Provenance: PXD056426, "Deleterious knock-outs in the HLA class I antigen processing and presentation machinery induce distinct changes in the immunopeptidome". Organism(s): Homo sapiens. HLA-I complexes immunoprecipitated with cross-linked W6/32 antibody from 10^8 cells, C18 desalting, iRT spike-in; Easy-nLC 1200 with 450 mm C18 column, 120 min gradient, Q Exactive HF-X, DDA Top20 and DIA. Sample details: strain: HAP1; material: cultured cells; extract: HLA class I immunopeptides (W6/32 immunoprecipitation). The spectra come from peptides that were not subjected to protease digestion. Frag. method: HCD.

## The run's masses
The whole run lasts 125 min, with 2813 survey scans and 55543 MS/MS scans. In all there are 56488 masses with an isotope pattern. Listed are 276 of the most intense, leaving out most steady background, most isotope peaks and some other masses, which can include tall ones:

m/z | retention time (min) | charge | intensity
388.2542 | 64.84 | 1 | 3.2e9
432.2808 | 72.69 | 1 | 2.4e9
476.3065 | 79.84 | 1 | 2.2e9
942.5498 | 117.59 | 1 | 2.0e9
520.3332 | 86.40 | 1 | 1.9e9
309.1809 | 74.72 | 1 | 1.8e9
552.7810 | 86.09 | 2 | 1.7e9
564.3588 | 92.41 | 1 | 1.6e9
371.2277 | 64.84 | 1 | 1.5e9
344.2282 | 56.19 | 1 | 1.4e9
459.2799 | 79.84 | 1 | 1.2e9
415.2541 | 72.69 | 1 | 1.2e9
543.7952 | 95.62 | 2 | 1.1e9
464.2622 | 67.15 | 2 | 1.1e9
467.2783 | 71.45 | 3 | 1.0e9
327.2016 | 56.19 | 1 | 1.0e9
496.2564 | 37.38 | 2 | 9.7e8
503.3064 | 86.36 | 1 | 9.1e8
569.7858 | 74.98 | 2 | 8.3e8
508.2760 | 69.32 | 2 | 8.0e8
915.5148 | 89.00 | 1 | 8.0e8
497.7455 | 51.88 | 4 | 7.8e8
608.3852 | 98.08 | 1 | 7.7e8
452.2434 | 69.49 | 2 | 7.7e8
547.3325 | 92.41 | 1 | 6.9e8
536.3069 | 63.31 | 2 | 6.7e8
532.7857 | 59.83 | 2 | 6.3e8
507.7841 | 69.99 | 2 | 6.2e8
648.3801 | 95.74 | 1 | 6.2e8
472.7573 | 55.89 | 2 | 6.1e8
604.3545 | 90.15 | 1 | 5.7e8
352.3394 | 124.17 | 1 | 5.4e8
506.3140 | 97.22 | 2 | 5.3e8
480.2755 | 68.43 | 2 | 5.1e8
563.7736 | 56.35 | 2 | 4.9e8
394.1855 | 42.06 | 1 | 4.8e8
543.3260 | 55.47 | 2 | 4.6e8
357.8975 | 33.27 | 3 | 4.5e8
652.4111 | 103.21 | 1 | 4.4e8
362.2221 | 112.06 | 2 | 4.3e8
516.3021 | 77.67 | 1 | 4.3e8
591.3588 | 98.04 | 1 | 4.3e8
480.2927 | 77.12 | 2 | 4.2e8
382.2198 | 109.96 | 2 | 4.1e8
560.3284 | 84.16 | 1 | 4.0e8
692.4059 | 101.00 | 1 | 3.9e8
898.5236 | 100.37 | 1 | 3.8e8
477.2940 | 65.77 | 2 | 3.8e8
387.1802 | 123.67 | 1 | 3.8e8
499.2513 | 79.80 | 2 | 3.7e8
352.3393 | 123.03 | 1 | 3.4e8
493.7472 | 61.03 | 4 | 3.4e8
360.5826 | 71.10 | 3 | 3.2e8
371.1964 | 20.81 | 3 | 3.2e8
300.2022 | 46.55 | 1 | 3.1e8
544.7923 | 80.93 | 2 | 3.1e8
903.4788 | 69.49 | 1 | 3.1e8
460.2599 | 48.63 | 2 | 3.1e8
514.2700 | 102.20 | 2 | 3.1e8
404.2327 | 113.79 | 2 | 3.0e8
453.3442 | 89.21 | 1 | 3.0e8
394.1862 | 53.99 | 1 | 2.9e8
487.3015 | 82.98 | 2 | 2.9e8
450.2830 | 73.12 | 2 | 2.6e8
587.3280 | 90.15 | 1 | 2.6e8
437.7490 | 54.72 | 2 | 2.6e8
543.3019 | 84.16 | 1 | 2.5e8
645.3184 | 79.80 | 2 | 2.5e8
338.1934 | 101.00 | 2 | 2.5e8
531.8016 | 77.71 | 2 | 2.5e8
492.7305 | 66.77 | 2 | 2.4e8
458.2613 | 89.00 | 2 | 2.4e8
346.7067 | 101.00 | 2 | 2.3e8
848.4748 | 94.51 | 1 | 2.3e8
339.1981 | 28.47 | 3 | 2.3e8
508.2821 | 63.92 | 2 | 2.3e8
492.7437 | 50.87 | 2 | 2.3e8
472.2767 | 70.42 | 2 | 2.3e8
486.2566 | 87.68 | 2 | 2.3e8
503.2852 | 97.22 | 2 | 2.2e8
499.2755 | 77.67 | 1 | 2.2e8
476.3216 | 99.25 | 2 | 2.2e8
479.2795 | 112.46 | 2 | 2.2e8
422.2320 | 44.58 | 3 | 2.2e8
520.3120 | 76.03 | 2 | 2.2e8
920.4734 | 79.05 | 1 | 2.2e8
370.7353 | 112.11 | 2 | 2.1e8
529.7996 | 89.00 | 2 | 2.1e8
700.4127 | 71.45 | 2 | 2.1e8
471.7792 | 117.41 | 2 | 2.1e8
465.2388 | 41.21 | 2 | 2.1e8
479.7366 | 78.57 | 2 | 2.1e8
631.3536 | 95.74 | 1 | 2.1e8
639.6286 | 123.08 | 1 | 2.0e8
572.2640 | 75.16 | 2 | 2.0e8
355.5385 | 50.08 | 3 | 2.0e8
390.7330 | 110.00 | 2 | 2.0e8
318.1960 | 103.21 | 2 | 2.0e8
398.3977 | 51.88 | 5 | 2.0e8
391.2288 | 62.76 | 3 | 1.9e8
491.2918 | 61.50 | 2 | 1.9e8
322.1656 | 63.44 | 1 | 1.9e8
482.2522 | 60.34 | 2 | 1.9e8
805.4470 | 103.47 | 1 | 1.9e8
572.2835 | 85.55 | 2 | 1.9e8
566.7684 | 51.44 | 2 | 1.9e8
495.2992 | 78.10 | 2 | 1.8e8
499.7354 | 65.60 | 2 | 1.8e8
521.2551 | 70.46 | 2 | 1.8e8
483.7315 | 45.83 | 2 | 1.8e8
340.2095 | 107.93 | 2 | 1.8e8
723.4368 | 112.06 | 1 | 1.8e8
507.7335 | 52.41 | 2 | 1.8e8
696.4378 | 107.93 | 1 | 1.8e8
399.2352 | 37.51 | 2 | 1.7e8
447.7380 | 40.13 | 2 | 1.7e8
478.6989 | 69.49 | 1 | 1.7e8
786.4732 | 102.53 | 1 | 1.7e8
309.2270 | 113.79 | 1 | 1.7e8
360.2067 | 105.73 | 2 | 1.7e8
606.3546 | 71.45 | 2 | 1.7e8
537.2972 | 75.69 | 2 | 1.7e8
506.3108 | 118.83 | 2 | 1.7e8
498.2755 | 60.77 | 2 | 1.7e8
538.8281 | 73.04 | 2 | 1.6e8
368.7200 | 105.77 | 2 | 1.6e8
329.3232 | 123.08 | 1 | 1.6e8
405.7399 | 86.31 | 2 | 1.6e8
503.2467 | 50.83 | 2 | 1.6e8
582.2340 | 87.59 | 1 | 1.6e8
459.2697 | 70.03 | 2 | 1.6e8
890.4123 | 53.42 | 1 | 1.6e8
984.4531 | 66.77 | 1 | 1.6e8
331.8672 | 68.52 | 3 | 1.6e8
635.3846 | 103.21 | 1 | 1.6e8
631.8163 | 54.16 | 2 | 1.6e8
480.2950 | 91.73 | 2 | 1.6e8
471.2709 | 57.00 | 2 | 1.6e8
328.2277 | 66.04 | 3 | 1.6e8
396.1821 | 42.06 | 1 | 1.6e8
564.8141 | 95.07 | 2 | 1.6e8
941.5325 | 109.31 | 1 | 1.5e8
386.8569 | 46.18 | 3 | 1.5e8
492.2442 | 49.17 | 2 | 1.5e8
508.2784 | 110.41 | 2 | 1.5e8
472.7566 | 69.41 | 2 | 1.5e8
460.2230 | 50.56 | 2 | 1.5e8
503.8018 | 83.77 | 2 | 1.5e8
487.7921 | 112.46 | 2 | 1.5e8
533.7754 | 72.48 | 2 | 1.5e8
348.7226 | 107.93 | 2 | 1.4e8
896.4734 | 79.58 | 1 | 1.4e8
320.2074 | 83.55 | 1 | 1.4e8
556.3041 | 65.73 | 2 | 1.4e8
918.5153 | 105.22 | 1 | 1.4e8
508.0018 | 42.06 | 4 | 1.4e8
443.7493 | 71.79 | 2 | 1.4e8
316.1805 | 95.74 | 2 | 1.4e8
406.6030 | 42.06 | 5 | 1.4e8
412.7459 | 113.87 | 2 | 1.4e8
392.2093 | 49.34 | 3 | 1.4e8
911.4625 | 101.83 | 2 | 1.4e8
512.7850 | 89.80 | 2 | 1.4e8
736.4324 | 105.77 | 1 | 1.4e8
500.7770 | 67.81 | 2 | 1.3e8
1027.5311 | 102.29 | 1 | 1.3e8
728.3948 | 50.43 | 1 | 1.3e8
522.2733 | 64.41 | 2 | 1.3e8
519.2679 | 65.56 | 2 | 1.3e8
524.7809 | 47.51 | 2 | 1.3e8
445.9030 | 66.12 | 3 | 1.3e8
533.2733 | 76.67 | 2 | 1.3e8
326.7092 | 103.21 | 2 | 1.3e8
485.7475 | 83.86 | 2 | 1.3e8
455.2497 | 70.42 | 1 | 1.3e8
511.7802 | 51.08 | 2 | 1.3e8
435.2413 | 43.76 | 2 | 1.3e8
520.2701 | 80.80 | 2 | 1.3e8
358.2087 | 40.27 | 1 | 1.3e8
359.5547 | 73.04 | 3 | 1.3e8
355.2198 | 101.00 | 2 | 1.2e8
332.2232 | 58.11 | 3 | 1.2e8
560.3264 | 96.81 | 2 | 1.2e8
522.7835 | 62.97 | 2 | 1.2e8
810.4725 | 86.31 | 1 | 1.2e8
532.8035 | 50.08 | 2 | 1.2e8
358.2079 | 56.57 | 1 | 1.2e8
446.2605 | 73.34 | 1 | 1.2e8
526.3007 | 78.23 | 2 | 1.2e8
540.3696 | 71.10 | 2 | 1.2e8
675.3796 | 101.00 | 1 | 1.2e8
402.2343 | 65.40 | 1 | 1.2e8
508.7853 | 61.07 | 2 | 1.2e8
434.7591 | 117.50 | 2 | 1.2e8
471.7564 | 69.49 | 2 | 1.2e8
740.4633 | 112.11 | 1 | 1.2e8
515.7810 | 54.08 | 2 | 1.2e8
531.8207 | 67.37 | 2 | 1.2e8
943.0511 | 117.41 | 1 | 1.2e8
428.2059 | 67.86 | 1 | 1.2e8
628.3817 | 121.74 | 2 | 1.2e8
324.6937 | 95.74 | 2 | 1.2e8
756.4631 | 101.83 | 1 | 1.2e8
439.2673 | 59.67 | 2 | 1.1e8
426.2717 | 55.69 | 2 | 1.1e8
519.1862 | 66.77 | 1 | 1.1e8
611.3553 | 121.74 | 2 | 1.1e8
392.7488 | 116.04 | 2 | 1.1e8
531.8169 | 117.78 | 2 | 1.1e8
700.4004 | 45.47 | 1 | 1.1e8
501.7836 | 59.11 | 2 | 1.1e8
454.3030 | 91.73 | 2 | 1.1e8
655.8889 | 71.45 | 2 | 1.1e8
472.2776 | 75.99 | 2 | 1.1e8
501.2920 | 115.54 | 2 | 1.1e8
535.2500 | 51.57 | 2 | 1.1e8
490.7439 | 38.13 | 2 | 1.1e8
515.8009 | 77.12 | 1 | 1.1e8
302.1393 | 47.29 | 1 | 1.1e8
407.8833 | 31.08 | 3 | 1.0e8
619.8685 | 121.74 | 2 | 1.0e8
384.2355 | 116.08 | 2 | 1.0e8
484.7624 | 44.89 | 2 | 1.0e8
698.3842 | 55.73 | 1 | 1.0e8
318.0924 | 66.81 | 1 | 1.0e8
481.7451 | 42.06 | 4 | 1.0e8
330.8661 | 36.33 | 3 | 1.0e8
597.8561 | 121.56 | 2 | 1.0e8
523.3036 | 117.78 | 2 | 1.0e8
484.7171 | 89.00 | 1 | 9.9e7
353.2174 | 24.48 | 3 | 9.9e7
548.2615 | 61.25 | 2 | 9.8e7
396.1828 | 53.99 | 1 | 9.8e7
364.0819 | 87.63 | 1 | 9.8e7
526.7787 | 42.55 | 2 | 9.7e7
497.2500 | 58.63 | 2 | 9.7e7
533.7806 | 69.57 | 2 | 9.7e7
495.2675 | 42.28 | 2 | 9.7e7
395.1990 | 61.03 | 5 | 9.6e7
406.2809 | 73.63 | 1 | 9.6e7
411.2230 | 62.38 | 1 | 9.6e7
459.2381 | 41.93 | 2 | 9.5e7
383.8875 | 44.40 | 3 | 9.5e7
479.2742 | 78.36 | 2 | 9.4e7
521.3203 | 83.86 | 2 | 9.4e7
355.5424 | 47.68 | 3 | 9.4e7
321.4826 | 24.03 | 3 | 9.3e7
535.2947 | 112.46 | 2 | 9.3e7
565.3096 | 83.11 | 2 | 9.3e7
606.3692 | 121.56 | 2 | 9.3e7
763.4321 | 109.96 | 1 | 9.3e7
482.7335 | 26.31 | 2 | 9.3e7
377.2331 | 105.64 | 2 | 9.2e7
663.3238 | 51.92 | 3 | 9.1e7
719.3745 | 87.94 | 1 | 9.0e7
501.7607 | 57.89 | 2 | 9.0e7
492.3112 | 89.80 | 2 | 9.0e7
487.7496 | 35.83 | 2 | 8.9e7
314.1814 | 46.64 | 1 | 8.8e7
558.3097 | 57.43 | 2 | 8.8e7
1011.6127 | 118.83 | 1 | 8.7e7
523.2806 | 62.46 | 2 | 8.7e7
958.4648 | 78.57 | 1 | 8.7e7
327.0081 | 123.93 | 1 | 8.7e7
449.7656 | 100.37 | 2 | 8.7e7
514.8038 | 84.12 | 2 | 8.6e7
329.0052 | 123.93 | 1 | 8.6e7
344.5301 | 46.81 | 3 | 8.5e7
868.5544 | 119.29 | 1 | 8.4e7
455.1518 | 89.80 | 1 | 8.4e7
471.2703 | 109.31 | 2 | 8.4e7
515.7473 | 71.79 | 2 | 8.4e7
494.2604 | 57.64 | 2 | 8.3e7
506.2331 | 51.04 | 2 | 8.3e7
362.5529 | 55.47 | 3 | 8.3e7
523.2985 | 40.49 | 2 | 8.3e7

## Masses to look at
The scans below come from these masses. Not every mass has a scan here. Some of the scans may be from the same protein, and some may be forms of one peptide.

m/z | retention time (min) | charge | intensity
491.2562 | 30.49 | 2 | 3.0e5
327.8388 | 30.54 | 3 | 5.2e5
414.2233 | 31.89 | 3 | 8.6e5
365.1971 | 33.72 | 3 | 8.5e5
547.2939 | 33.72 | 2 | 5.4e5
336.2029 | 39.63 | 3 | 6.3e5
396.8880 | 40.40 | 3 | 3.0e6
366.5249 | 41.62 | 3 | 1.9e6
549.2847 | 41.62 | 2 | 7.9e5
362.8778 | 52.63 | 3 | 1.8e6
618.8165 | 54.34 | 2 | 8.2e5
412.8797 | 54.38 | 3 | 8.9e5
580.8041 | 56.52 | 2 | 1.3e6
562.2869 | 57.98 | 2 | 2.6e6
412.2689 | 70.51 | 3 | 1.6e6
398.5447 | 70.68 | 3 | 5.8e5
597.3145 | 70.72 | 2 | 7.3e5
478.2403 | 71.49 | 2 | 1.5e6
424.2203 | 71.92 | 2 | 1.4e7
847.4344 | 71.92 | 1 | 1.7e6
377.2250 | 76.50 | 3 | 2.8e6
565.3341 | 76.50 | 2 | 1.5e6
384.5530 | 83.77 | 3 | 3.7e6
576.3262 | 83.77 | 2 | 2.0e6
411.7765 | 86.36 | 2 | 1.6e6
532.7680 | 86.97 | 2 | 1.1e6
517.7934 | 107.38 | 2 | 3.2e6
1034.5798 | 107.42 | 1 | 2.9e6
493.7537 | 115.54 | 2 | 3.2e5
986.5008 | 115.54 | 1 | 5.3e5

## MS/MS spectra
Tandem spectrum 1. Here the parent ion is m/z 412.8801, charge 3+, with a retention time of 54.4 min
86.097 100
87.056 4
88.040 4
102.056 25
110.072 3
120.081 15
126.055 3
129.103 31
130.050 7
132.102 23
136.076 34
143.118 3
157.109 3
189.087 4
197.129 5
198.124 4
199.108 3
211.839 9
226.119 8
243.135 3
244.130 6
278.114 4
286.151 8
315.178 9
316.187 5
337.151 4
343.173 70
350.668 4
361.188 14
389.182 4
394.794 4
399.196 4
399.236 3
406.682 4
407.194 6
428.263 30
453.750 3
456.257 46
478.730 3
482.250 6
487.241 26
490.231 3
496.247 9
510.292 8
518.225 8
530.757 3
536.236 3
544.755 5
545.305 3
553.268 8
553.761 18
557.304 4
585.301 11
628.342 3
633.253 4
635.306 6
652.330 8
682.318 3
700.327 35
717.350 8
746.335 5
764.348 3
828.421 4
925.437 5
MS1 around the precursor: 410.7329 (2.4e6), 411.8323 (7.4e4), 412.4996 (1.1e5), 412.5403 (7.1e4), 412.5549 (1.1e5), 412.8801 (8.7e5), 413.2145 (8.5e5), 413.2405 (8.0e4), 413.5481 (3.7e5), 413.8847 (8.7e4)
First choice: REGLEDKYNL
Certainty: high
Source protein: PIH1 domain-containing protein 1 (PIH1D1, Q9NWS0)
Fragment ions: {"132.102": "y1", "652.330": "y5", "286.151": "b2", "343.173": "b3", "456.257": "b4", "585.301": "b5", "700.327": "b6", "350.668": "b6^2", "828.421": "b7", "496.247": "b8^2", "553.268": "b9^2", "635.306": "y5-NH3", "764.348": "y6-NH3", "682.318": "b6-H2O", "487.241": "b8-H2O^2", "544.755": "b9-NH3^2", "315.178": "a3", "428.263": "a4", "557.304": "a5", "243.135": "int(LE)", "244.130": "int(DK)", "278.114": "int(YN)", "407.194": "int(DKY)", "536.236": "int(EDKY)", "86.097": "immonium L/I", "87.056": "immonium N", "88.040": "immonium D", "102.056": "immonium E", "136.076": "immonium Y"}

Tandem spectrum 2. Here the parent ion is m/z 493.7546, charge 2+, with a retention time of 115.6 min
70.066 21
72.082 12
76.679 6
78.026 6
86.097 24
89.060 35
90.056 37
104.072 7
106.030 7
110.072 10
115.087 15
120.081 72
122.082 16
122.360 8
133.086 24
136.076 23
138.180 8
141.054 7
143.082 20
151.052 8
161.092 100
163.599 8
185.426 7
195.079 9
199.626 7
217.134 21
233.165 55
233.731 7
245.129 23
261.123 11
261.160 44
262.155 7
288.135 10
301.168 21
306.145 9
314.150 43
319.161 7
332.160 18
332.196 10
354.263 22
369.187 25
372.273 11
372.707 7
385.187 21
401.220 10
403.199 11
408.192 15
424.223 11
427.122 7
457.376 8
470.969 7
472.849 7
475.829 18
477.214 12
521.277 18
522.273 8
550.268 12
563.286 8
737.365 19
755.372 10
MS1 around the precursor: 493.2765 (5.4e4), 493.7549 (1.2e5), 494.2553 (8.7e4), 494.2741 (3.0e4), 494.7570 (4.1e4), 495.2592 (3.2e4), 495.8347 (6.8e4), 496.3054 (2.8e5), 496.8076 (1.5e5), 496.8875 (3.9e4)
First choice: FLYPFSAAA
Certainty: high
Source protein: Collagen alpha-1(XXVI) chain (COL26A1, Q96A83)
Fragment ions: {"90.056": "y1", "161.092": "y2", "319.161": "y4", "563.286": "y6", "261.160": "b2", "424.223": "b3", "521.277": "b4", "755.372": "b6", "143.082": "y2-H2O", "737.365": "b6-H2O", "233.165": "a2", "217.134": "int(PF-CO)", "245.129": "int(PF)", "261.123": "int(YP)", "288.135": "int(FSA-H2O)", "306.145": "int(FSA)", "314.150": "int(PFS-H2O)", "332.160": "int(PFS)", "403.199": "int(PFSA)", "408.192": "int(YPF)", "70.066": "immonium P", "86.097": "immonium L/I", "120.081": "immonium F", "136.076": "immonium Y"}

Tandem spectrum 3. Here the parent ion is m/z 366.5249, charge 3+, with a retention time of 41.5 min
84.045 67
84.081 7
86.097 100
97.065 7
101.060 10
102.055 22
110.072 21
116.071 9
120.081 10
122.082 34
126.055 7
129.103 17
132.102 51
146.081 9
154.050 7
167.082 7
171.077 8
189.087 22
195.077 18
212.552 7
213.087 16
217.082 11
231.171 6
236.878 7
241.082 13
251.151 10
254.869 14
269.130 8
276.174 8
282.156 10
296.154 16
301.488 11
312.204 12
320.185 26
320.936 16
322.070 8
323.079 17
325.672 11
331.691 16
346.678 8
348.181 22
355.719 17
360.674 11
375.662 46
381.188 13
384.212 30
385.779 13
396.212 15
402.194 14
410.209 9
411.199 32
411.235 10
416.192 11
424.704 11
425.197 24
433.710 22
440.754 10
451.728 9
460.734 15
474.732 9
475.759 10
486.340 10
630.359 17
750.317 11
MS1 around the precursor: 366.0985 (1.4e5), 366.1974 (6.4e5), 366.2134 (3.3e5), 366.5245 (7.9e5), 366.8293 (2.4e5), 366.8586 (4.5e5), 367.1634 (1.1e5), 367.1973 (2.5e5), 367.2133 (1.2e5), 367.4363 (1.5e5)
First choice: EEESHRVVL
Certainty: high
Source protein: LysM and putative peptidoglycan-binding domain-containing protein 4 (LYSMD4, Q5XG99)
Fragment ions: {"132.102": "y1", "231.171": "y2", "486.340": "y4", "312.204": "y5^2", "355.719": "y6^2", "411.235": "y7-H2O^2", "475.759": "y8-H2O^2", "241.082": "b2-H2O", "750.317": "b6-H2O", "375.662": "b6-H2O^2", "425.197": "b7-H2O^2", "474.732": "b8-H2O^2", "102.055": "a1", "84.045": "immonium E-H2O", "86.097": "immonium L/I", "110.072": "immonium H"}

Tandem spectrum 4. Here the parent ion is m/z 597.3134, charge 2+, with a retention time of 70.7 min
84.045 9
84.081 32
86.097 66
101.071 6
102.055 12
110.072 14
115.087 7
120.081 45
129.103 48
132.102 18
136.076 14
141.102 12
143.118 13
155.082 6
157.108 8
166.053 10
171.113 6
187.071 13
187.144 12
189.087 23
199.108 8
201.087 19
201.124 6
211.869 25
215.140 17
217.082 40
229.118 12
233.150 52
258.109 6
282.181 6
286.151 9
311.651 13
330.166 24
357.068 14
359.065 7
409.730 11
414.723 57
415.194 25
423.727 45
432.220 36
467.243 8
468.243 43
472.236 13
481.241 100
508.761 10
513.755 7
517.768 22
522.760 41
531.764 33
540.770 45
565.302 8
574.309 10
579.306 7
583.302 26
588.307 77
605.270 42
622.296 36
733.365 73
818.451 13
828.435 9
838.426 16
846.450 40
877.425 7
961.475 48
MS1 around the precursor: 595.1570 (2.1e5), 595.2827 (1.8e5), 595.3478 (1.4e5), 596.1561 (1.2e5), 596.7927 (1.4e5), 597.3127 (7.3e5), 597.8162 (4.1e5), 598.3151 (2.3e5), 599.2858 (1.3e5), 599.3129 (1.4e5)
First choice: REGFDKIDLT
Certainty: fairly high
Source protein: Nucleoside diphosphate-linked moiety X motif 6 (NUDT6, P53370)
Fragment ions: {"233.150": "y2", "286.151": "b2", "605.270": "b5", "733.365": "b6", "846.450": "b7", "423.727": "b7^2", "961.475": "b8", "481.241": "b8^2", "102.055": "y1-H2O", "215.140": "y2-H2O", "330.166": "y3-H2O", "472.236": "b4-H2O", "828.435": "b7-H2O", "414.723": "b7-H2O^2", "818.451": "a7", "588.307": "precursor-H2O^2", "187.071": "int(EG)", "201.124": "int(ID-CO)", "229.118": "int(ID)", "84.045": "immonium E-H2O", "84.081": "immonium K-NH3", "86.097": "immonium L/I", "120.081": "immonium F"}

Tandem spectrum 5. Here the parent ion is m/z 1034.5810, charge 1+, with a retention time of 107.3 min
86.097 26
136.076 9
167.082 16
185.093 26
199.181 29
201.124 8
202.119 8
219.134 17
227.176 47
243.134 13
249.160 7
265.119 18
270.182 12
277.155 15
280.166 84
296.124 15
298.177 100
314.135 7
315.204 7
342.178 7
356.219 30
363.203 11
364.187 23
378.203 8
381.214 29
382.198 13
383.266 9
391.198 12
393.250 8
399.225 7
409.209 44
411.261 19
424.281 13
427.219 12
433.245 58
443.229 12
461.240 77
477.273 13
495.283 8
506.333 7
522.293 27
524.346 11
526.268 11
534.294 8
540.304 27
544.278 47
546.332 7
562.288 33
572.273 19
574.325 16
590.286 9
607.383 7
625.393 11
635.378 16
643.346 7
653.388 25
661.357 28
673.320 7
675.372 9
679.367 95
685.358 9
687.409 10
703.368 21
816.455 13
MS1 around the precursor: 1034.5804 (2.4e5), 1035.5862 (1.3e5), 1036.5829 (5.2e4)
First choice: ILEPSLYTV
Certainty: high
Source protein: Coatomer subunit zeta-1 (COPZ1, P61923)
Fragment ions: {"219.134": "y2", "382.198": "y3", "495.283": "y4", "679.367": "y6", "227.176": "b2", "356.219": "b3", "540.304": "b5", "653.388": "b6", "816.455": "b7", "201.124": "y2-H2O", "364.187": "y3-H2O", "477.273": "y4-H2O", "661.357": "y6-H2O", "522.293": "b5-H2O", "635.378": "b6-H2O", "199.181": "a2", "625.393": "a6", "280.166": "int(PSL-H2O)", "296.124": "int(EPS-H2O)", "298.177": "int(PSL)", "314.135": "int(EPS)", "378.203": "int(LYT)", "427.219": "int(LEPS)", "461.240": "int(PSLY)", "562.288": "int(PSLYT)", "86.097": "immonium L/I", "136.076": "immonium Y"}

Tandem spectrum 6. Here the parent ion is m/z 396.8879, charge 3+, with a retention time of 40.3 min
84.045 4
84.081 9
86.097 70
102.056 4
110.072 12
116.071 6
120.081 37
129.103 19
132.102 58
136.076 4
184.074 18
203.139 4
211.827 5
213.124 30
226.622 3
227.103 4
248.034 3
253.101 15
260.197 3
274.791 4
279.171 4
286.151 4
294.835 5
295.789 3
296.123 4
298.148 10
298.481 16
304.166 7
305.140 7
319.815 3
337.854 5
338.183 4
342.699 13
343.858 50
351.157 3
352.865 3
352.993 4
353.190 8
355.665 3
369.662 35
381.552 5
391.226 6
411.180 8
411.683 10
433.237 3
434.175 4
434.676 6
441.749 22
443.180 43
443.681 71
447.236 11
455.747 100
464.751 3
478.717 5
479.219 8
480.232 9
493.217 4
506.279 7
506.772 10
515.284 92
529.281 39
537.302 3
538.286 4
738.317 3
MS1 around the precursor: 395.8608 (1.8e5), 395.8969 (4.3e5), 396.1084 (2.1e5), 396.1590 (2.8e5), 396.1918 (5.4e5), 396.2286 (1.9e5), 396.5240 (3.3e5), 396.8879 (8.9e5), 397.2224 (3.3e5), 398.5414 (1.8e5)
First choice: REKNRPEFL
Certainty: high
Source protein: Sentrin-specific protease 5 (SENP5, Q96HI0)
Fragment ions: {"132.102": "y1", "279.171": "y2", "286.151": "b2", "342.699": "b5^2", "391.226": "b6^2", "455.747": "b7^2", "529.281": "b8^2", "447.236": "b7-NH3^2", "84.045": "immonium E-H2O", "84.081": "immonium K-NH3", "86.097": "immonium L/I", "102.056": "immonium E", "120.081": "immonium F"}

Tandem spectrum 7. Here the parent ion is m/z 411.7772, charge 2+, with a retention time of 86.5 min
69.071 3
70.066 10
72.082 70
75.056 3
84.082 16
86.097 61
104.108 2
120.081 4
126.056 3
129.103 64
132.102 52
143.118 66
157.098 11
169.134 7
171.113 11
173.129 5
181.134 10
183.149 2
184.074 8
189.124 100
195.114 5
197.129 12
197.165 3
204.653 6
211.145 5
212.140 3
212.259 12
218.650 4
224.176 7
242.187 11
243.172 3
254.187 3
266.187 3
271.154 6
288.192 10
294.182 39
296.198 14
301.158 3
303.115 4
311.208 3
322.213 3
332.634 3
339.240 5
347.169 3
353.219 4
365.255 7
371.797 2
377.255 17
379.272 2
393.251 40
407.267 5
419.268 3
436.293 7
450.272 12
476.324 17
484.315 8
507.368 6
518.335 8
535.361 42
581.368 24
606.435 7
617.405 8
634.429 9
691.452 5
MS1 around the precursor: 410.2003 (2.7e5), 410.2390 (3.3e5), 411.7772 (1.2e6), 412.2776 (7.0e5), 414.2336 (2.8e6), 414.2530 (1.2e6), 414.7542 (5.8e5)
First choice: KLPPVVGI
Certainty: high
Source protein: Dual specificity tyrosine-phosphorylation-regulated kinase 3 (DYRK3, O43781)
Fragment ions: {"132.102": "y1", "189.124": "y2", "288.192": "y3", "484.315": "y5", "581.368": "y6", "242.187": "b2", "339.240": "b3", "436.293": "b4", "218.650": "b4^2", "535.361": "b5", "634.429": "b6", "691.452": "b7", "171.113": "y2-H2O", "224.176": "b2-H2O", "322.213": "b3-NH3", "419.268": "b4-NH3", "518.335": "b5-NH3", "617.405": "b6-NH3", "507.368": "a5", "606.435": "a6", "129.103": "int(VG-CO)", "157.098": "int(VG)", "169.134": "int(PV-CO)", "183.149": "int(LP-CO)", "195.114": "int(PP)", "197.129": "int(PV)", "211.145": "int(LP)", "294.182": "int(PPV)", "296.198": "int(PVV)", "353.219": "int(PVVG)", "393.251": "int(PPVV)", "407.267": "int(LPPV)", "450.272": "int(PPVVG)", "70.066": "immonium P", "72.082": "immonium V", "84.082": "immonium K-NH3", "86.097": "immonium L/I"}

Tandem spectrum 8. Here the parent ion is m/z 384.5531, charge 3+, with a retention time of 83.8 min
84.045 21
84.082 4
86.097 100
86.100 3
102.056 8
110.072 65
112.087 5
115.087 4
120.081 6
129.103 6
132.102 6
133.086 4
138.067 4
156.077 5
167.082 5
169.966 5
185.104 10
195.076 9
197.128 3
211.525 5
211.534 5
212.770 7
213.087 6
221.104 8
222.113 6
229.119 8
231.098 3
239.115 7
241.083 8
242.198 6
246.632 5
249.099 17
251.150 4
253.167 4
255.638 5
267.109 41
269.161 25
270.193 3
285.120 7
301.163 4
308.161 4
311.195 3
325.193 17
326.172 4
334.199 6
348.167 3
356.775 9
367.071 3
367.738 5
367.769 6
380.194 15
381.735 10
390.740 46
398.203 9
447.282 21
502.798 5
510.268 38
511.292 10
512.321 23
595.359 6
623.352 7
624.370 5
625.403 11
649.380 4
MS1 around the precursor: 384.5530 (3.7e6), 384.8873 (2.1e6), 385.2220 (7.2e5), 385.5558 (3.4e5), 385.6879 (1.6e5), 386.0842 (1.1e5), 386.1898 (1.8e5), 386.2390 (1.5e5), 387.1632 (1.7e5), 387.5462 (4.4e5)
First choice: EEIRILEHL
Certainty: high
Source protein: Dual specificity tyrosine-phosphorylation-regulated kinase 3 (DYRK3, O43781) (or a close relative)
Fragment ions: {"132.102": "y1", "269.161": "y2", "398.203": "y3", "511.292": "y4", "624.370": "y5", "390.740": "y6^2", "447.282": "y7^2", "251.150": "y2-H2O", "380.194": "y3-H2O", "381.735": "y6-H2O^2", "502.798": "y8-H2O^2", "241.083": "b2-H2O", "510.268": "b4-H2O", "255.638": "b4-H2O^2", "623.352": "b5-H2O", "102.056": "a1", "231.098": "a2", "239.115": "int(EH-CO)", "242.198": "int(IR-CO)", "249.099": "int(EH-H2O)", "267.109": "int(EH)", "270.193": "int(IR)", "512.321": "int(EIRI)", "84.045": "immonium E-H2O", "86.097": "immonium L/I", "110.072": "immonium H", "112.087": "immonium R-NH3"}

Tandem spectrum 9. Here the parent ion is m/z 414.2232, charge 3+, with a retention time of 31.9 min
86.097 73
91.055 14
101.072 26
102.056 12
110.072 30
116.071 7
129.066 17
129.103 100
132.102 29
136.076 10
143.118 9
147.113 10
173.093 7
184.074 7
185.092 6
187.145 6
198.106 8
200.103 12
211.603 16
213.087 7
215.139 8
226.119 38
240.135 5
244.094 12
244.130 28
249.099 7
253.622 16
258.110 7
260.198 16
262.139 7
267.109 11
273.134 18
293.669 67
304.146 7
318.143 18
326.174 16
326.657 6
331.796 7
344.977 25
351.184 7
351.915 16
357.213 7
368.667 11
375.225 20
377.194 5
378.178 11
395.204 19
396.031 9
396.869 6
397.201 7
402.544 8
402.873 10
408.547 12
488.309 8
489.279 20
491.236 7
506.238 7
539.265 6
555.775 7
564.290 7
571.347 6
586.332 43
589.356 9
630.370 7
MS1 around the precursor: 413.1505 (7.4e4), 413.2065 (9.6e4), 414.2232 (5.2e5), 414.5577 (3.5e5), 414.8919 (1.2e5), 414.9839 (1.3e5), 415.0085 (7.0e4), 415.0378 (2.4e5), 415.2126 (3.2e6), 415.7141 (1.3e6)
First choice: KEHQETIDKL
Certainty: high
Source protein: Centromere-associated protein E (CENPE, Q02224)
Fragment ions: {"132.102": "y1", "260.198": "y2", "375.225": "y3", "488.309": "y4", "589.356": "y5", "395.204": "b3", "198.106": "b3^2", "262.139": "b4^2", "326.657": "b5^2", "491.236": "b8^2", "357.213": "y3-H2O", "571.347": "y5-H2O", "240.135": "b2-H2O", "377.194": "b3-H2O", "378.178": "b3-NH3", "506.238": "b4-NH3", "253.622": "b4-NH3^2", "318.143": "b5-NH3^2", "368.667": "b6-NH3^2", "408.547": "precursor-NH3^3", "86.097": "immonium L/I", "101.072": "immonium Q", "102.056": "immonium E", "110.072": "immonium H"}

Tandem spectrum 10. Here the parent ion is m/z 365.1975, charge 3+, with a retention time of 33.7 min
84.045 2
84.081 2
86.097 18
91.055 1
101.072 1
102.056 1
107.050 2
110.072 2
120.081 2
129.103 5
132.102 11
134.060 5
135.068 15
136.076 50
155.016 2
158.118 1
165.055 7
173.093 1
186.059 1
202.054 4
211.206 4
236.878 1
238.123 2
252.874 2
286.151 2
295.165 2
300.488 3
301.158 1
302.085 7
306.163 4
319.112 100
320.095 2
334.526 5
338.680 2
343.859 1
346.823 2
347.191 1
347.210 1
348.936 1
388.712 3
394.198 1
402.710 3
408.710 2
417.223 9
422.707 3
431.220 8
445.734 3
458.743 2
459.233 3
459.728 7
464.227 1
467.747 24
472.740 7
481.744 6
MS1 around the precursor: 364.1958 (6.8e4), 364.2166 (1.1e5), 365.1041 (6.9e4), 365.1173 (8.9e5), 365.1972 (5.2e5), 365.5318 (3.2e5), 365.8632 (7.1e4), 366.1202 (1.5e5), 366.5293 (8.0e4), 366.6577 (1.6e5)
First choice: REFRSQGTL
Certainty: high
Source protein: Cordon-bleu protein-like 1 (COBLL1, Q53SF7)
Fragment ions: {"132.102": "y1", "286.151": "b2", "295.165": "b4^2", "338.680": "b5^2", "402.710": "b6^2", "431.220": "b7^2", "481.744": "b8^2", "135.068": "b2-NH3^2", "394.198": "b6-NH3^2", "422.707": "b7-NH3^2", "472.740": "b8-H2O^2", "84.045": "immonium E-H2O", "86.097": "immonium L/I", "101.072": "immonium Q", "102.056": "immonium E", "120.081": "immonium F"}

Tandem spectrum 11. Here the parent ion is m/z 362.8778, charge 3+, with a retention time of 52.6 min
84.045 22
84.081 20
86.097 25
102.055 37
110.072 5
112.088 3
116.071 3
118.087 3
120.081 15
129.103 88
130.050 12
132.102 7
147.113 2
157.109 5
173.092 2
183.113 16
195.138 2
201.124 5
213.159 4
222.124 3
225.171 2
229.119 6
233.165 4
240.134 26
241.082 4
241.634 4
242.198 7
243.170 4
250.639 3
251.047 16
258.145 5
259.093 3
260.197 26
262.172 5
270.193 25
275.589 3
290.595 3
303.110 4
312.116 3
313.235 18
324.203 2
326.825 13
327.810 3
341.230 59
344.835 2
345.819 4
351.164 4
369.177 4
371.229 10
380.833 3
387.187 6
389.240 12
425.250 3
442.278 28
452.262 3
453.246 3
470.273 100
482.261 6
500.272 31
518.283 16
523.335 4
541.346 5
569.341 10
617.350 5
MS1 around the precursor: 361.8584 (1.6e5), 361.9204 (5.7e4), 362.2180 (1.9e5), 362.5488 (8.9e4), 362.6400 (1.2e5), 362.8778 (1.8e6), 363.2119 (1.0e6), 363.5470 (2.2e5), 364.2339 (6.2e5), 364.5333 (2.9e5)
First choice: RLAEVEEKL
Certainty: high
Source protein: Centromere-associated protein E (CENPE, Q02224)
Fragment ions: {"132.102": "y1", "260.197": "y2", "389.240": "y3", "518.283": "y4", "617.350": "y5", "270.193": "b2", "341.230": "b3", "470.273": "b4", "569.341": "b5", "243.170": "y2-NH3", "371.229": "y3-H2O", "500.272": "y4-H2O", "250.639": "y4-H2O^2", "324.203": "b3-NH3", "452.262": "b4-H2O", "453.246": "b4-NH3", "242.198": "a2", "313.235": "a3", "442.278": "a4", "541.346": "a5", "201.124": "int(EV-CO)", "229.119": "int(EV)", "240.134": "int(EK-H2O)", "241.082": "int(EE-H2O)", "258.145": "int(EK)", "259.093": "int(EE)", "369.177": "int(EEK-H2O)", "387.187": "int(EEK)", "84.045": "immonium E-H2O", "84.081": "immonium K-NH3", "86.097": "immonium L/I", "102.055": "immonium E", "112.088": "immonium R-NH3"}

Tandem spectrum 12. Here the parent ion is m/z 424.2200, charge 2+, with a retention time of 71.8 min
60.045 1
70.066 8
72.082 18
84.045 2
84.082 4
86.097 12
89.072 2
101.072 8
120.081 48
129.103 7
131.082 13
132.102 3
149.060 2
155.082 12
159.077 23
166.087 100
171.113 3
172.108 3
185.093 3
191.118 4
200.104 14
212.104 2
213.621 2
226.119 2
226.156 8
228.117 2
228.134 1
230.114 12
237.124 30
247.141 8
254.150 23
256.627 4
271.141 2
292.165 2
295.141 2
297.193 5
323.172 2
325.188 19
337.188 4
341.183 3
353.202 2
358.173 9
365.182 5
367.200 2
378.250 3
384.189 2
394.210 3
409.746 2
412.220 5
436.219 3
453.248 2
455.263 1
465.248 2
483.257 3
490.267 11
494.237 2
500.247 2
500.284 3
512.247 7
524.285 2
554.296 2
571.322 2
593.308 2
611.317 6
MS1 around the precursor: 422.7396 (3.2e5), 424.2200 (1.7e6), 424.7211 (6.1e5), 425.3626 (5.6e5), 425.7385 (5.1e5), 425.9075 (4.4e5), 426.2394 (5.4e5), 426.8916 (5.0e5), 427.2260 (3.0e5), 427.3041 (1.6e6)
First choice: SAAQPGVAF
Certainty: high
Source protein: Leucine-rich repeat protein SHOC-2 (SHOC2, Q9UQ13)
Fragment ions: {"166.087": "y1", "237.124": "y2", "490.267": "y5", "159.077": "b2", "230.114": "b3", "358.173": "b4", "512.247": "b6", "611.317": "b7", "212.104": "b3-H2O", "494.237": "b6-H2O", "593.308": "b7-H2O", "60.045": "a1", "131.082": "a2", "155.082": "int(PG)", "171.113": "int(VA)", "172.108": "int(AQ-CO)", "200.104": "int(AQ)", "226.119": "int(QP)", "228.134": "int(GVA)", "254.150": "int(PGV)", "271.141": "int(AAQ)", "325.188": "int(PGVA)", "70.066": "immonium P", "72.082": "immonium V", "84.045": "immonium Q-NH3", "101.072": "immonium Q", "120.081": "immonium F"}

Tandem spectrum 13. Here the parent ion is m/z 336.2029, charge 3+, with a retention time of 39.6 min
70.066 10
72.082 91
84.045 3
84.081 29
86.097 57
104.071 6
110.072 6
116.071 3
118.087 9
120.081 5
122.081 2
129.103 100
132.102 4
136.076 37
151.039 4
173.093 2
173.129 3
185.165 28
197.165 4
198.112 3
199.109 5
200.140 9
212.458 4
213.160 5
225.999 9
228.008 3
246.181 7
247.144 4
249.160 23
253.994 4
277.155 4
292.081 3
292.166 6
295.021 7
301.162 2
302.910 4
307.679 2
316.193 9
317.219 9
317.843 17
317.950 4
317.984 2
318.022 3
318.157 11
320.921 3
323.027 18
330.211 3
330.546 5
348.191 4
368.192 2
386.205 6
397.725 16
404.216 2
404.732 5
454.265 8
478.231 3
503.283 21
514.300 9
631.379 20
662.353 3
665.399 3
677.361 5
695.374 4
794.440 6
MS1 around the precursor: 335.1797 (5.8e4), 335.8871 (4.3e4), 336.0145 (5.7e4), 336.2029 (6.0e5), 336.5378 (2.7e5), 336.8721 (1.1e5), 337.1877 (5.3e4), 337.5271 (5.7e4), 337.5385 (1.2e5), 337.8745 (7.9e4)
First choice: VLYKGEAKV
Certainty: high
Source protein: Synaptobrevin homolog YKT6 (YKT6, O15498)
Fragment ions: {"118.087": "y1", "246.181": "y2", "317.219": "y3", "503.283": "y5", "631.379": "y6", "316.193": "y6^2", "794.440": "y7", "397.725": "y7^2", "454.265": "y8^2", "213.160": "b2", "307.679": "y6-NH3^2", "185.165": "a2", "200.140": "int(AK)", "249.160": "int(LY-CO)", "277.155": "int(LY)", "292.166": "int(YK)", "386.205": "int(KGEA)", "478.231": "int(YKGE)", "72.082": "immonium V", "84.045": "immonium E-H2O", "84.081": "immonium K-NH3", "86.097": "immonium L/I", "136.076": "immonium Y"}

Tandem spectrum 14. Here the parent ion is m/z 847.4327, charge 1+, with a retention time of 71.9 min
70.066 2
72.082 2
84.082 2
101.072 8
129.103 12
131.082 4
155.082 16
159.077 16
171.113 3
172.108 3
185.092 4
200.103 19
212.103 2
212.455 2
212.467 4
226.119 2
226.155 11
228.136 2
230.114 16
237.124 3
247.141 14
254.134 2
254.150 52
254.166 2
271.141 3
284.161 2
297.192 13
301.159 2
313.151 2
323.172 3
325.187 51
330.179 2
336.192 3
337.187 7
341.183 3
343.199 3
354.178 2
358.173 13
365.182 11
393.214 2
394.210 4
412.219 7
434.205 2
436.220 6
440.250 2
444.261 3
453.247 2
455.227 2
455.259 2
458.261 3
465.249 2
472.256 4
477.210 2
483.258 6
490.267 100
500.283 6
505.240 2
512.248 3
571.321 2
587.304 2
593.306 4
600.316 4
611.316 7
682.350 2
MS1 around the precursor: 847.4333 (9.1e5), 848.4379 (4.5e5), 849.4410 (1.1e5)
The same neutral mass as scan 12, in a different charge state and at about the same time. Shared peaks include that scan's b2, b3, b4, b6, b7, y2 and y5.
First choice: SAAQPGVAF
Certainty: high
Source protein: Leucine-rich repeat protein SHOC-2 (SHOC2, Q9UQ13)
Fragment ions: {"237.124": "y2", "336.192": "y3", "393.214": "y4", "490.267": "y5", "159.077": "b2", "230.114": "b3", "358.173": "b4", "455.227": "b5", "512.248": "b6", "611.316": "b7", "682.350": "b8", "593.306": "b7-H2O", "131.082": "a2", "330.179": "a4", "228.136": "int(GVA)", "254.150": "int(PGV)", "271.141": "int(AAQ)", "325.187": "int(PGVA)", "354.178": "int(AQPG)", "70.066": "immonium P", "72.082": "immonium V", "101.072": "immonium Q"}

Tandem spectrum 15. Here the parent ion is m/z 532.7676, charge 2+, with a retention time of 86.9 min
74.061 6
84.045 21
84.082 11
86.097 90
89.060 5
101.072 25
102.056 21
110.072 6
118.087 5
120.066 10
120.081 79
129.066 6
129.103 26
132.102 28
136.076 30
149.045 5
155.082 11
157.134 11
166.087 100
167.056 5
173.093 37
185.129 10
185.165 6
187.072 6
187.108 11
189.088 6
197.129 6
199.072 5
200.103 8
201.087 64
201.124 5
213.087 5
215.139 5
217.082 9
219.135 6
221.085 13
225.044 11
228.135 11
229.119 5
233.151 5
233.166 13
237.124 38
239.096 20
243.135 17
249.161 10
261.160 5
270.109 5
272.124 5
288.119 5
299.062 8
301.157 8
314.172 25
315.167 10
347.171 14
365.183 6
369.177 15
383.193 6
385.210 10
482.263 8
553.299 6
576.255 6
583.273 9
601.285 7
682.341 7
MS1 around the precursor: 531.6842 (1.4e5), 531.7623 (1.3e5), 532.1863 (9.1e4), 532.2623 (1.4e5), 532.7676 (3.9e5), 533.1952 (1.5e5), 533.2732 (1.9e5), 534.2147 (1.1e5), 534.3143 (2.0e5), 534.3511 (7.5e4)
First choice: AEIAESVQAF
Certainty: high
Source protein: Alpha- and gamma-adaptin-binding protein p34 (AAGAB, Q6PD74)
Fragment ions: {"166.087": "y1", "237.124": "y2", "365.183": "y3", "201.087": "b2", "314.172": "b3", "385.210": "b4", "601.285": "b6", "347.171": "y3-H2O", "583.273": "b6-H2O", "682.341": "b7-H2O", "173.093": "a2", "157.134": "int(IA-CO)", "185.129": "int(IA)", "187.108": "int(SV)", "189.088": "int(ES-CO)", "199.072": "int(ES-H2O)", "200.103": "int(QA)", "215.139": "int(EI-CO)", "217.082": "int(ES)", "228.135": "int(VQ)", "243.135": "int(EI)", "270.109": "int(AES-H2O)", "288.119": "int(AES)", "315.167": "int(SVQ)", "84.045": "immonium E-H2O", "86.097": "immonium L/I", "101.072": "immonium Q", "102.056": "immonium E", "120.081": "immonium F"}

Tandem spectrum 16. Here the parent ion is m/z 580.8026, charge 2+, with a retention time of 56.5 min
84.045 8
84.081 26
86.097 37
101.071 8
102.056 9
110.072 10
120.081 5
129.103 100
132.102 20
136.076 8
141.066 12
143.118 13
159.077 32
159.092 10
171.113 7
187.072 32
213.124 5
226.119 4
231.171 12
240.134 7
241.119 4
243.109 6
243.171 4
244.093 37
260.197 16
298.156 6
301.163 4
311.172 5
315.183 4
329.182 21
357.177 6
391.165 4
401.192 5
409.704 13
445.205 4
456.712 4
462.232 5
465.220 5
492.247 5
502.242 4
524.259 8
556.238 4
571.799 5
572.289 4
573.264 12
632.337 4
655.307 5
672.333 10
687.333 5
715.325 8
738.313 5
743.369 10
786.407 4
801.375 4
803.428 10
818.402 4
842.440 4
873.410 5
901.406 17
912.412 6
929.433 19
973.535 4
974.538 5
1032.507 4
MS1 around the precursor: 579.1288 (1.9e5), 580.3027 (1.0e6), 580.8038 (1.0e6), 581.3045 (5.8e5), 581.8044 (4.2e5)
First choice: KEQEEAWKL
Certainty: high
Source protein: E3 ubiquitin-protein ligase TRIM68 (TRIM68, Q6AZZ1)
Fragment ions: {"132.102": "y1", "260.197": "y2", "1032.507": "y8", "715.325": "b6", "901.406": "b7", "243.171": "y2-NH3", "240.134": "b2-H2O", "241.119": "b2-NH3", "687.333": "a6", "873.410": "a7", "571.799": "precursor-H2O^2", "572.289": "precursor-NH3^2", "84.045": "immonium E-H2O", "84.081": "immonium K-NH3", "86.097": "immonium L/I", "101.071": "immonium Q", "102.056": "immonium E", "159.092": "immonium W"}

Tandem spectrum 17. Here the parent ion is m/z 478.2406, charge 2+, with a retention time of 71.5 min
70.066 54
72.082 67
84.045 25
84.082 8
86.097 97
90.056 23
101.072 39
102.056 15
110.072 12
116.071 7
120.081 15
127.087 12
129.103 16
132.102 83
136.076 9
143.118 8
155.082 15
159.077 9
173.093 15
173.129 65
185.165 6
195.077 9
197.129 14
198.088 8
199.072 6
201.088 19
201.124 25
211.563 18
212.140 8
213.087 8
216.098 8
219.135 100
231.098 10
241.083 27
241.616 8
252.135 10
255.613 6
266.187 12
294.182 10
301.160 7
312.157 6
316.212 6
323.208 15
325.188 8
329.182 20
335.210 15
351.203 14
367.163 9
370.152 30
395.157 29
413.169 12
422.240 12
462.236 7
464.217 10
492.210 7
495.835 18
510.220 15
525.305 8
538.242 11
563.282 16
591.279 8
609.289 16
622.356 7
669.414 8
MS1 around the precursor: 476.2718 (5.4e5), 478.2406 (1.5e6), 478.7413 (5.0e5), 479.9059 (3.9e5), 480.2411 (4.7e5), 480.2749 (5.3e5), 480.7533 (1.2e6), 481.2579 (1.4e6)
First choice: EEGPPVQSL
Certainty: high
Source protein: HCLS1-binding protein 3 (HS1BP3, Q53T59)
Fragment ions: {"132.102": "y1", "219.135": "y2", "413.169": "b4", "510.220": "b5", "609.289": "b6", "201.124": "y2-H2O", "329.182": "y3-H2O", "525.305": "y5-H2O", "622.356": "y6-H2O", "241.083": "b2-H2O", "395.157": "b4-H2O", "492.210": "b5-H2O", "591.279": "b6-H2O", "102.056": "a1", "231.098": "a2", "127.087": "int(GP-CO)", "155.082": "int(GP)", "197.129": "int(PV)", "198.088": "int(QS-H2O)", "216.098": "int(QS)", "252.135": "int(GPP)", "294.182": "int(PPV)", "325.188": "int(PVQ)", "351.203": "int(GPPV)", "422.240": "int(PPVQ)", "70.066": "immonium P", "72.082": "immonium V", "84.045": "immonium E-H2O", "86.097": "immonium L/I", "101.072": "immonium Q"}

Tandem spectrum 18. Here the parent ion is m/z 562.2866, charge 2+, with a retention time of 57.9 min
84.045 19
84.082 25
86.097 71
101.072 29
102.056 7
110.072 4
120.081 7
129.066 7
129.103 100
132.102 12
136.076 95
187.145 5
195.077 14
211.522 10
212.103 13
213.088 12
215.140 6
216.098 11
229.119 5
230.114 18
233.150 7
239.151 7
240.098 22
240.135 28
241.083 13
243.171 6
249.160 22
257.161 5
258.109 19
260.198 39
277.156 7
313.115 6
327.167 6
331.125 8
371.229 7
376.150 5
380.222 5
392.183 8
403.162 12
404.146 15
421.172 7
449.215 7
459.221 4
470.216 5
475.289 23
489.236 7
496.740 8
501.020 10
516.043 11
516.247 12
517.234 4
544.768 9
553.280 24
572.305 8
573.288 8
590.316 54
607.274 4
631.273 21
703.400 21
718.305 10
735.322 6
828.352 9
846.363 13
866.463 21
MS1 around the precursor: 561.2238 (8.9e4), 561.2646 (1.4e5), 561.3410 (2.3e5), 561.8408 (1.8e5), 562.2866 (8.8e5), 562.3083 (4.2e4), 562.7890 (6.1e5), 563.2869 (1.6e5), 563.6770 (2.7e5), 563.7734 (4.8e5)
First choice: QEYIDSQKL
Certainty: high
Source protein: Centromere-associated protein E (CENPE, Q02224)
Fragment ions: {"132.102": "y1", "260.198": "y2", "475.289": "y4", "590.316": "y5", "703.400": "y6", "866.463": "y7", "258.109": "b2", "421.172": "b3", "496.740": "b8^2", "243.171": "y2-NH3", "371.229": "y3-NH3", "572.305": "y5-H2O", "573.288": "y5-NH3", "240.098": "b2-H2O", "241.083": "b2-NH3", "403.162": "b3-H2O", "404.146": "b3-NH3", "516.247": "b4-H2O", "517.234": "b4-NH3", "631.273": "b5-H2O", "718.305": "b6-H2O", "846.363": "b7-H2O", "101.072": "a1", "230.114": "a2", "553.280": "precursor-H2O^2", "216.098": "int(SQ)", "229.119": "int(ID)", "249.160": "int(YI-CO)", "257.161": "int(QK)", "277.156": "int(YI)", "313.115": "int(DSQ-H2O)", "331.125": "int(DSQ)", "392.183": "int(YID)", "459.221": "int(DSQK)", "84.045": "immonium E-H2O", "84.082": "immonium K-NH3", "86.097": "immonium L/I", "102.056": "immonium E", "136.076": "immonium Y"}

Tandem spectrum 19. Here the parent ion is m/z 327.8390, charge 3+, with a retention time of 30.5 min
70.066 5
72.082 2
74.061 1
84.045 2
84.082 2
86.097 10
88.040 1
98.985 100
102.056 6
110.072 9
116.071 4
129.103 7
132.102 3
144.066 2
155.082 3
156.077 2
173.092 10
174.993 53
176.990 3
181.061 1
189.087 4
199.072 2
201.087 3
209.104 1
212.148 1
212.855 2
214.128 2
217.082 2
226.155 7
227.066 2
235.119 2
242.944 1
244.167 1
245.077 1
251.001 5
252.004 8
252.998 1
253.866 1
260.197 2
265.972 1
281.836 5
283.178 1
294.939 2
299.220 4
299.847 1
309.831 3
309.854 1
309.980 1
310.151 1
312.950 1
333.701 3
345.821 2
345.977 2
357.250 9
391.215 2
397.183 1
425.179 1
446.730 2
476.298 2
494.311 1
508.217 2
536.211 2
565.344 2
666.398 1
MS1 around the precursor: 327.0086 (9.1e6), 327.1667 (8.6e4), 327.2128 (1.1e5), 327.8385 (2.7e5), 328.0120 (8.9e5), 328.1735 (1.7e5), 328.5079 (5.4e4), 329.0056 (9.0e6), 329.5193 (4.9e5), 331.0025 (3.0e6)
First choice: AEDTAHPKL
Certainty: high
Source protein: E3 ubiquitin-protein ligase TRIM4 (TRIM4, Q9C037)
Fragment ions: {"132.102": "y1", "260.197": "y2", "357.250": "y3", "494.311": "y4", "565.344": "y5", "283.178": "y5^2", "666.398": "y6", "333.701": "y6^2", "391.215": "y7^2", "201.087": "b2", "476.298": "y4-H2O", "446.730": "y8-H2O^2", "173.092": "a2", "70.066": "immonium P", "74.061": "immonium T", "84.045": "immonium E-H2O", "84.082": "immonium K-NH3", "86.097": "immonium L/I", "88.040": "immonium D", "102.056": "immonium E", "110.072": "immonium H"}

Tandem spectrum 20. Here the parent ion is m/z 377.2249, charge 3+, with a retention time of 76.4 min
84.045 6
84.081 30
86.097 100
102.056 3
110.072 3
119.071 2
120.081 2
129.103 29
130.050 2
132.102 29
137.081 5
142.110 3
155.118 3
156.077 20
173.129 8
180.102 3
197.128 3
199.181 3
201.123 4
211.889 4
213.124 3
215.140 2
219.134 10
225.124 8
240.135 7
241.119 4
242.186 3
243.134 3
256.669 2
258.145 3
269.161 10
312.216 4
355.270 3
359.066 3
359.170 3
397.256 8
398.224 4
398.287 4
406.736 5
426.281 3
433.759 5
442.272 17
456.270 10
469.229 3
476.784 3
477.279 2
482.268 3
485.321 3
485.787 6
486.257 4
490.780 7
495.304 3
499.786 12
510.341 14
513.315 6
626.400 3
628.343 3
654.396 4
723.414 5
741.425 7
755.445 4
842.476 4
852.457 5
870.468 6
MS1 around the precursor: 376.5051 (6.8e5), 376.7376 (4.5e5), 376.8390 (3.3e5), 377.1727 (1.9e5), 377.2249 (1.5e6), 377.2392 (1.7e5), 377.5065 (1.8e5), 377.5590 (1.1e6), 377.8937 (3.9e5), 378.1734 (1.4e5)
First choice: KELDLRGVSI
Certainty: high
Source protein: BTB/POZ domain-containing protein KCTD3 (KCTD3, Q9Y597)
Fragment ions: {"132.102": "y1", "219.134": "y2", "258.145": "b2", "486.257": "b4", "755.445": "b6", "406.736": "b7^2", "456.270": "b8^2", "499.786": "b9^2", "201.123": "y2-H2O", "513.315": "y5-H2O", "626.400": "y6-H2O", "741.425": "y7-H2O", "240.135": "b2-H2O", "241.119": "b2-NH3", "469.229": "b4-NH3", "398.224": "b7-NH3^2", "490.780": "b9-H2O^2", "215.140": "int(EL-CO)", "225.124": "int(EL-H2O)", "243.134": "int(EL)", "426.281": "int(LRGV)", "84.045": "immonium E-H2O", "84.081": "immonium K-NH3", "86.097": "immonium L/I", "102.056": "immonium E"}

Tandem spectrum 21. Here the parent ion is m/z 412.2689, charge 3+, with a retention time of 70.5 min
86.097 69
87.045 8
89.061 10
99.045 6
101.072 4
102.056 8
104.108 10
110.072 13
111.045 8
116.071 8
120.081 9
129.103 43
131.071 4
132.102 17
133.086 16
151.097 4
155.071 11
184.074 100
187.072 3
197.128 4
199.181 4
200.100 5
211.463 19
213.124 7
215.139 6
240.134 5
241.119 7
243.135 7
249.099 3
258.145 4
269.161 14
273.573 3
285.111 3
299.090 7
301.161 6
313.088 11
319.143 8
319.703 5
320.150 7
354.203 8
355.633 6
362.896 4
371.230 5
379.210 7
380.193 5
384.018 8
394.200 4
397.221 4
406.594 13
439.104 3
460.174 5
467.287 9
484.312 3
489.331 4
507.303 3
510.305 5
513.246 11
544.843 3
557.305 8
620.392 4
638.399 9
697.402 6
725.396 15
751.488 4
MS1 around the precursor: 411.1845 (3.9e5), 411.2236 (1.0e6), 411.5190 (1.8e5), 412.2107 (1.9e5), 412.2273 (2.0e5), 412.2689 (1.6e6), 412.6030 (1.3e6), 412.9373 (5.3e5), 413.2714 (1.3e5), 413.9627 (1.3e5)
First choice: KELLIKIQHL
Certainty: high
Source protein: Centromere-associated protein E (CENPE, Q02224)
Fragment ions: {"132.102": "y1", "269.161": "y2", "397.221": "y3", "510.305": "y4", "638.399": "y5", "319.703": "y5^2", "751.488": "y6", "489.331": "y8^2", "258.145": "b2", "371.230": "b3", "484.312": "b4", "379.210": "y3-H2O", "380.193": "y3-NH3", "544.843": "y9-H2O^2", "240.134": "b2-H2O", "241.119": "b2-NH3", "354.203": "b3-NH3", "467.287": "b4-NH3", "406.594": "precursor-NH3^3", "507.303": "int(KIQH)", "86.097": "immonium L/I", "101.072": "immonium Q", "102.056": "immonium E", "110.072": "immonium H"}

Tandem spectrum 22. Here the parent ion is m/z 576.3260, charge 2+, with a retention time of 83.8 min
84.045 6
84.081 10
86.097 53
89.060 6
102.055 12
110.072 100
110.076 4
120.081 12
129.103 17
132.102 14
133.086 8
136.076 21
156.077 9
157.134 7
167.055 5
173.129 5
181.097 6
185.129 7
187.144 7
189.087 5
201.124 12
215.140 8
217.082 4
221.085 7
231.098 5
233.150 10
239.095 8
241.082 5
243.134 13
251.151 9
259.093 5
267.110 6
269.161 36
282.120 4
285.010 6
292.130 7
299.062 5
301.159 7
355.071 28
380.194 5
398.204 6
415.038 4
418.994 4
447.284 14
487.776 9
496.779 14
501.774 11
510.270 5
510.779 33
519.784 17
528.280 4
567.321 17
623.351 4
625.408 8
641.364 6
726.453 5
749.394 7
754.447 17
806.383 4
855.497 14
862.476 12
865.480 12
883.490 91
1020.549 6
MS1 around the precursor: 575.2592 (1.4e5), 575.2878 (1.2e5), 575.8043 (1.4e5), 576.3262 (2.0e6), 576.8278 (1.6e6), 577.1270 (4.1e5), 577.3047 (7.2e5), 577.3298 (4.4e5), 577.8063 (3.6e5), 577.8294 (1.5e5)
Same neutral mass as scan 8, in a different charge state and at about the same time. Shared peaks include that scan's y1, y2, y3 and y7^2.
First choice: EEIRILEHL
Certainty: high
Source protein: Dual specificity tyrosine-phosphorylation-regulated kinase 3 (DYRK3, O43781) (or a close relative)
Fragment ions: {"132.102": "y1", "269.161": "y2", "398.204": "y3", "447.284": "y7^2", "259.093": "b2", "528.280": "b4", "641.364": "b5", "754.447": "b6", "883.490": "b7", "1020.549": "b8", "510.779": "b8^2", "251.151": "y2-H2O", "380.194": "y3-H2O", "241.082": "b2-H2O", "510.270": "b4-H2O", "623.351": "b5-H2O", "865.480": "b7-H2O", "501.774": "b8-H2O^2", "102.055": "a1", "231.098": "a2", "726.453": "a6", "855.497": "a7", "567.321": "precursor-H2O^2", "215.140": "int(EI-CO)", "243.134": "int(EI)", "267.110": "int(EH)", "84.045": "immonium E-H2O", "86.097": "immonium L/I", "110.072": "immonium H"}

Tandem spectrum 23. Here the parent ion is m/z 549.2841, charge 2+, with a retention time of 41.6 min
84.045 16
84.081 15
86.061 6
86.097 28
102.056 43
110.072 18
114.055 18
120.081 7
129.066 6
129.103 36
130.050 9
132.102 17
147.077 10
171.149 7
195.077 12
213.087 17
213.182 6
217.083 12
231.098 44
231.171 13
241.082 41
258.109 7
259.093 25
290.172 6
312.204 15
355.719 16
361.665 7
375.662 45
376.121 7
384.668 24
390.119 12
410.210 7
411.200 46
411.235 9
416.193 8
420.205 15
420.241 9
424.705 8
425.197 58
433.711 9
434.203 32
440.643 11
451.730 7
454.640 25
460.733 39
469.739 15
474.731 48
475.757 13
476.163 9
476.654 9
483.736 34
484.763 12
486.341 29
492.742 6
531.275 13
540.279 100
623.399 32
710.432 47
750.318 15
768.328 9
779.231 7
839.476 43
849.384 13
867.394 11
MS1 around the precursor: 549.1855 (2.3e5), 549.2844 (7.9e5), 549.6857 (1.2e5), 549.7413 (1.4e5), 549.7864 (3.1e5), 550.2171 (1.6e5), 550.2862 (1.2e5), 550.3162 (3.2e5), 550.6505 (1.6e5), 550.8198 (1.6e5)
The same neutral mass as scan 3, in a different charge state and at about the same time. Recurring here: scan 3's y1, y2, y4, y5^2 and y6^2.
First choice: EEESHRVVL
Certainty: high
Source protein: LysM and putative peptidoglycan-binding domain-containing protein 4 (LYSMD4, Q5XG99)
Fragment ions: {"132.102": "y1", "231.171": "y2", "486.341": "y4", "623.399": "y5", "312.204": "y5^2", "710.432": "y6", "355.719": "y6^2", "839.476": "y7", "420.241": "y7^2", "484.763": "y8^2", "259.093": "b2", "768.328": "b6", "384.668": "b6^2", "867.394": "b7", "434.203": "b7^2", "483.736": "b8^2", "411.235": "y7-H2O^2", "475.757": "y8-H2O^2", "241.082": "b2-H2O", "750.318": "b6-H2O", "375.662": "b6-H2O^2", "849.384": "b7-H2O", "425.197": "b7-H2O^2", "474.731": "b8-H2O^2", "102.056": "a1", "231.098": "a2", "540.279": "precursor-H2O^2", "217.083": "int(ES)", "84.045": "immonium E-H2O", "86.097": "immonium L/I", "110.072": "immonium H"}

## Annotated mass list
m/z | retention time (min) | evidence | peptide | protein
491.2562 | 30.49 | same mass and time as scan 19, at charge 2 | AEDTAHPKL | TRIM4
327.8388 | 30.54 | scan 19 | AEDTAHPKL | TRIM4
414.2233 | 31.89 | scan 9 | KEHQETIDKL | CENPE
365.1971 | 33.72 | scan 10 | REFRSQGTL | COBLL1
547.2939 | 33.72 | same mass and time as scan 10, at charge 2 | REFRSQGTL | COBLL1
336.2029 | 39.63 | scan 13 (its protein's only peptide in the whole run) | VLYKGEAKV | YKT6 (rests on one peptide)
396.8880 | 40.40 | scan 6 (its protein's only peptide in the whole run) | REKNRPEFL | SENP5 (rests on one peptide)
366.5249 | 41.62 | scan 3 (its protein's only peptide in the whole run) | EEESHRVVL | LYSMD4 (rests on one peptide)
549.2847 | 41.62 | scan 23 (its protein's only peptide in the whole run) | EEESHRVVL | LYSMD4 (rests on one peptide)
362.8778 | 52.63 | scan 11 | RLAEVEEKL | CENPE
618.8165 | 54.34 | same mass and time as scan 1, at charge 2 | REGLEDKYNL | PIH1D1
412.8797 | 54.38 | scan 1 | REGLEDKYNL | PIH1D1
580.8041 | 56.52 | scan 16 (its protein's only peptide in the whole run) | KEQEEAWKL | TRIM68 (rests on one peptide)
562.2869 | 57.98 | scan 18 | QEYIDSQKL | CENPE
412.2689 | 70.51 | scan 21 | KELLIKIQHL | CENPE
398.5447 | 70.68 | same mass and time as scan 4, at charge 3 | REGFDKIDLT | NUDT6
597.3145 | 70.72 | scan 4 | REGFDKIDLT | NUDT6
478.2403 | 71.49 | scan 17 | EEGPPVQSL | HS1BP3
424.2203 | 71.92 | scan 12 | SAAQPGVAF | SHOC2
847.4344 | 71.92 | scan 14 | SAAQPGVAF | SHOC2
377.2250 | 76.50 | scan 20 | KELDLRGVSI | KCTD3
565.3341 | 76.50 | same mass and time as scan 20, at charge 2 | KELDLRGVSI | KCTD3
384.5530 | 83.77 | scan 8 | EEIRILEHL | DYRK3 (or a close relative)
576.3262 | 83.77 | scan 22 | EEIRILEHL | DYRK3 (or a close relative)
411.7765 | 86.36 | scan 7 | KLPPVVGI | DYRK3
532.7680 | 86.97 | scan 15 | AEIAESVQAF | AAGAB
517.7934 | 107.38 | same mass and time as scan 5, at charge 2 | ILEPSLYTV | COPZ1
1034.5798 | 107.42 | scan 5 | ILEPSLYTV | COPZ1
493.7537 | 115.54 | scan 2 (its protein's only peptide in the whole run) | FLYPFSAAA | COL26A1 (rests on one peptide)
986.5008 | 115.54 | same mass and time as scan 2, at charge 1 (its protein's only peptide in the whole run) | FLYPFSAAA | COL26A1 (rests on one peptide)

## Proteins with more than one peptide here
- Scans 7, 8 and 22: 2 peptides of Dual specificity tyrosine-phosphorylation-regulated kinase 3 (DYRK3, O43781). These scans cover residues 252-260 and 554-561 of its 588 residues. 1 of the peptides could also come from a close relative.
- Scans 9, 11, 18 and 21: 4 peptides of Centromere-associated protein E (CENPE, Q02224). These scans cover residues 595-603, 1121-1129, 1731-1740 and 2206-2215 of its 2701 residues.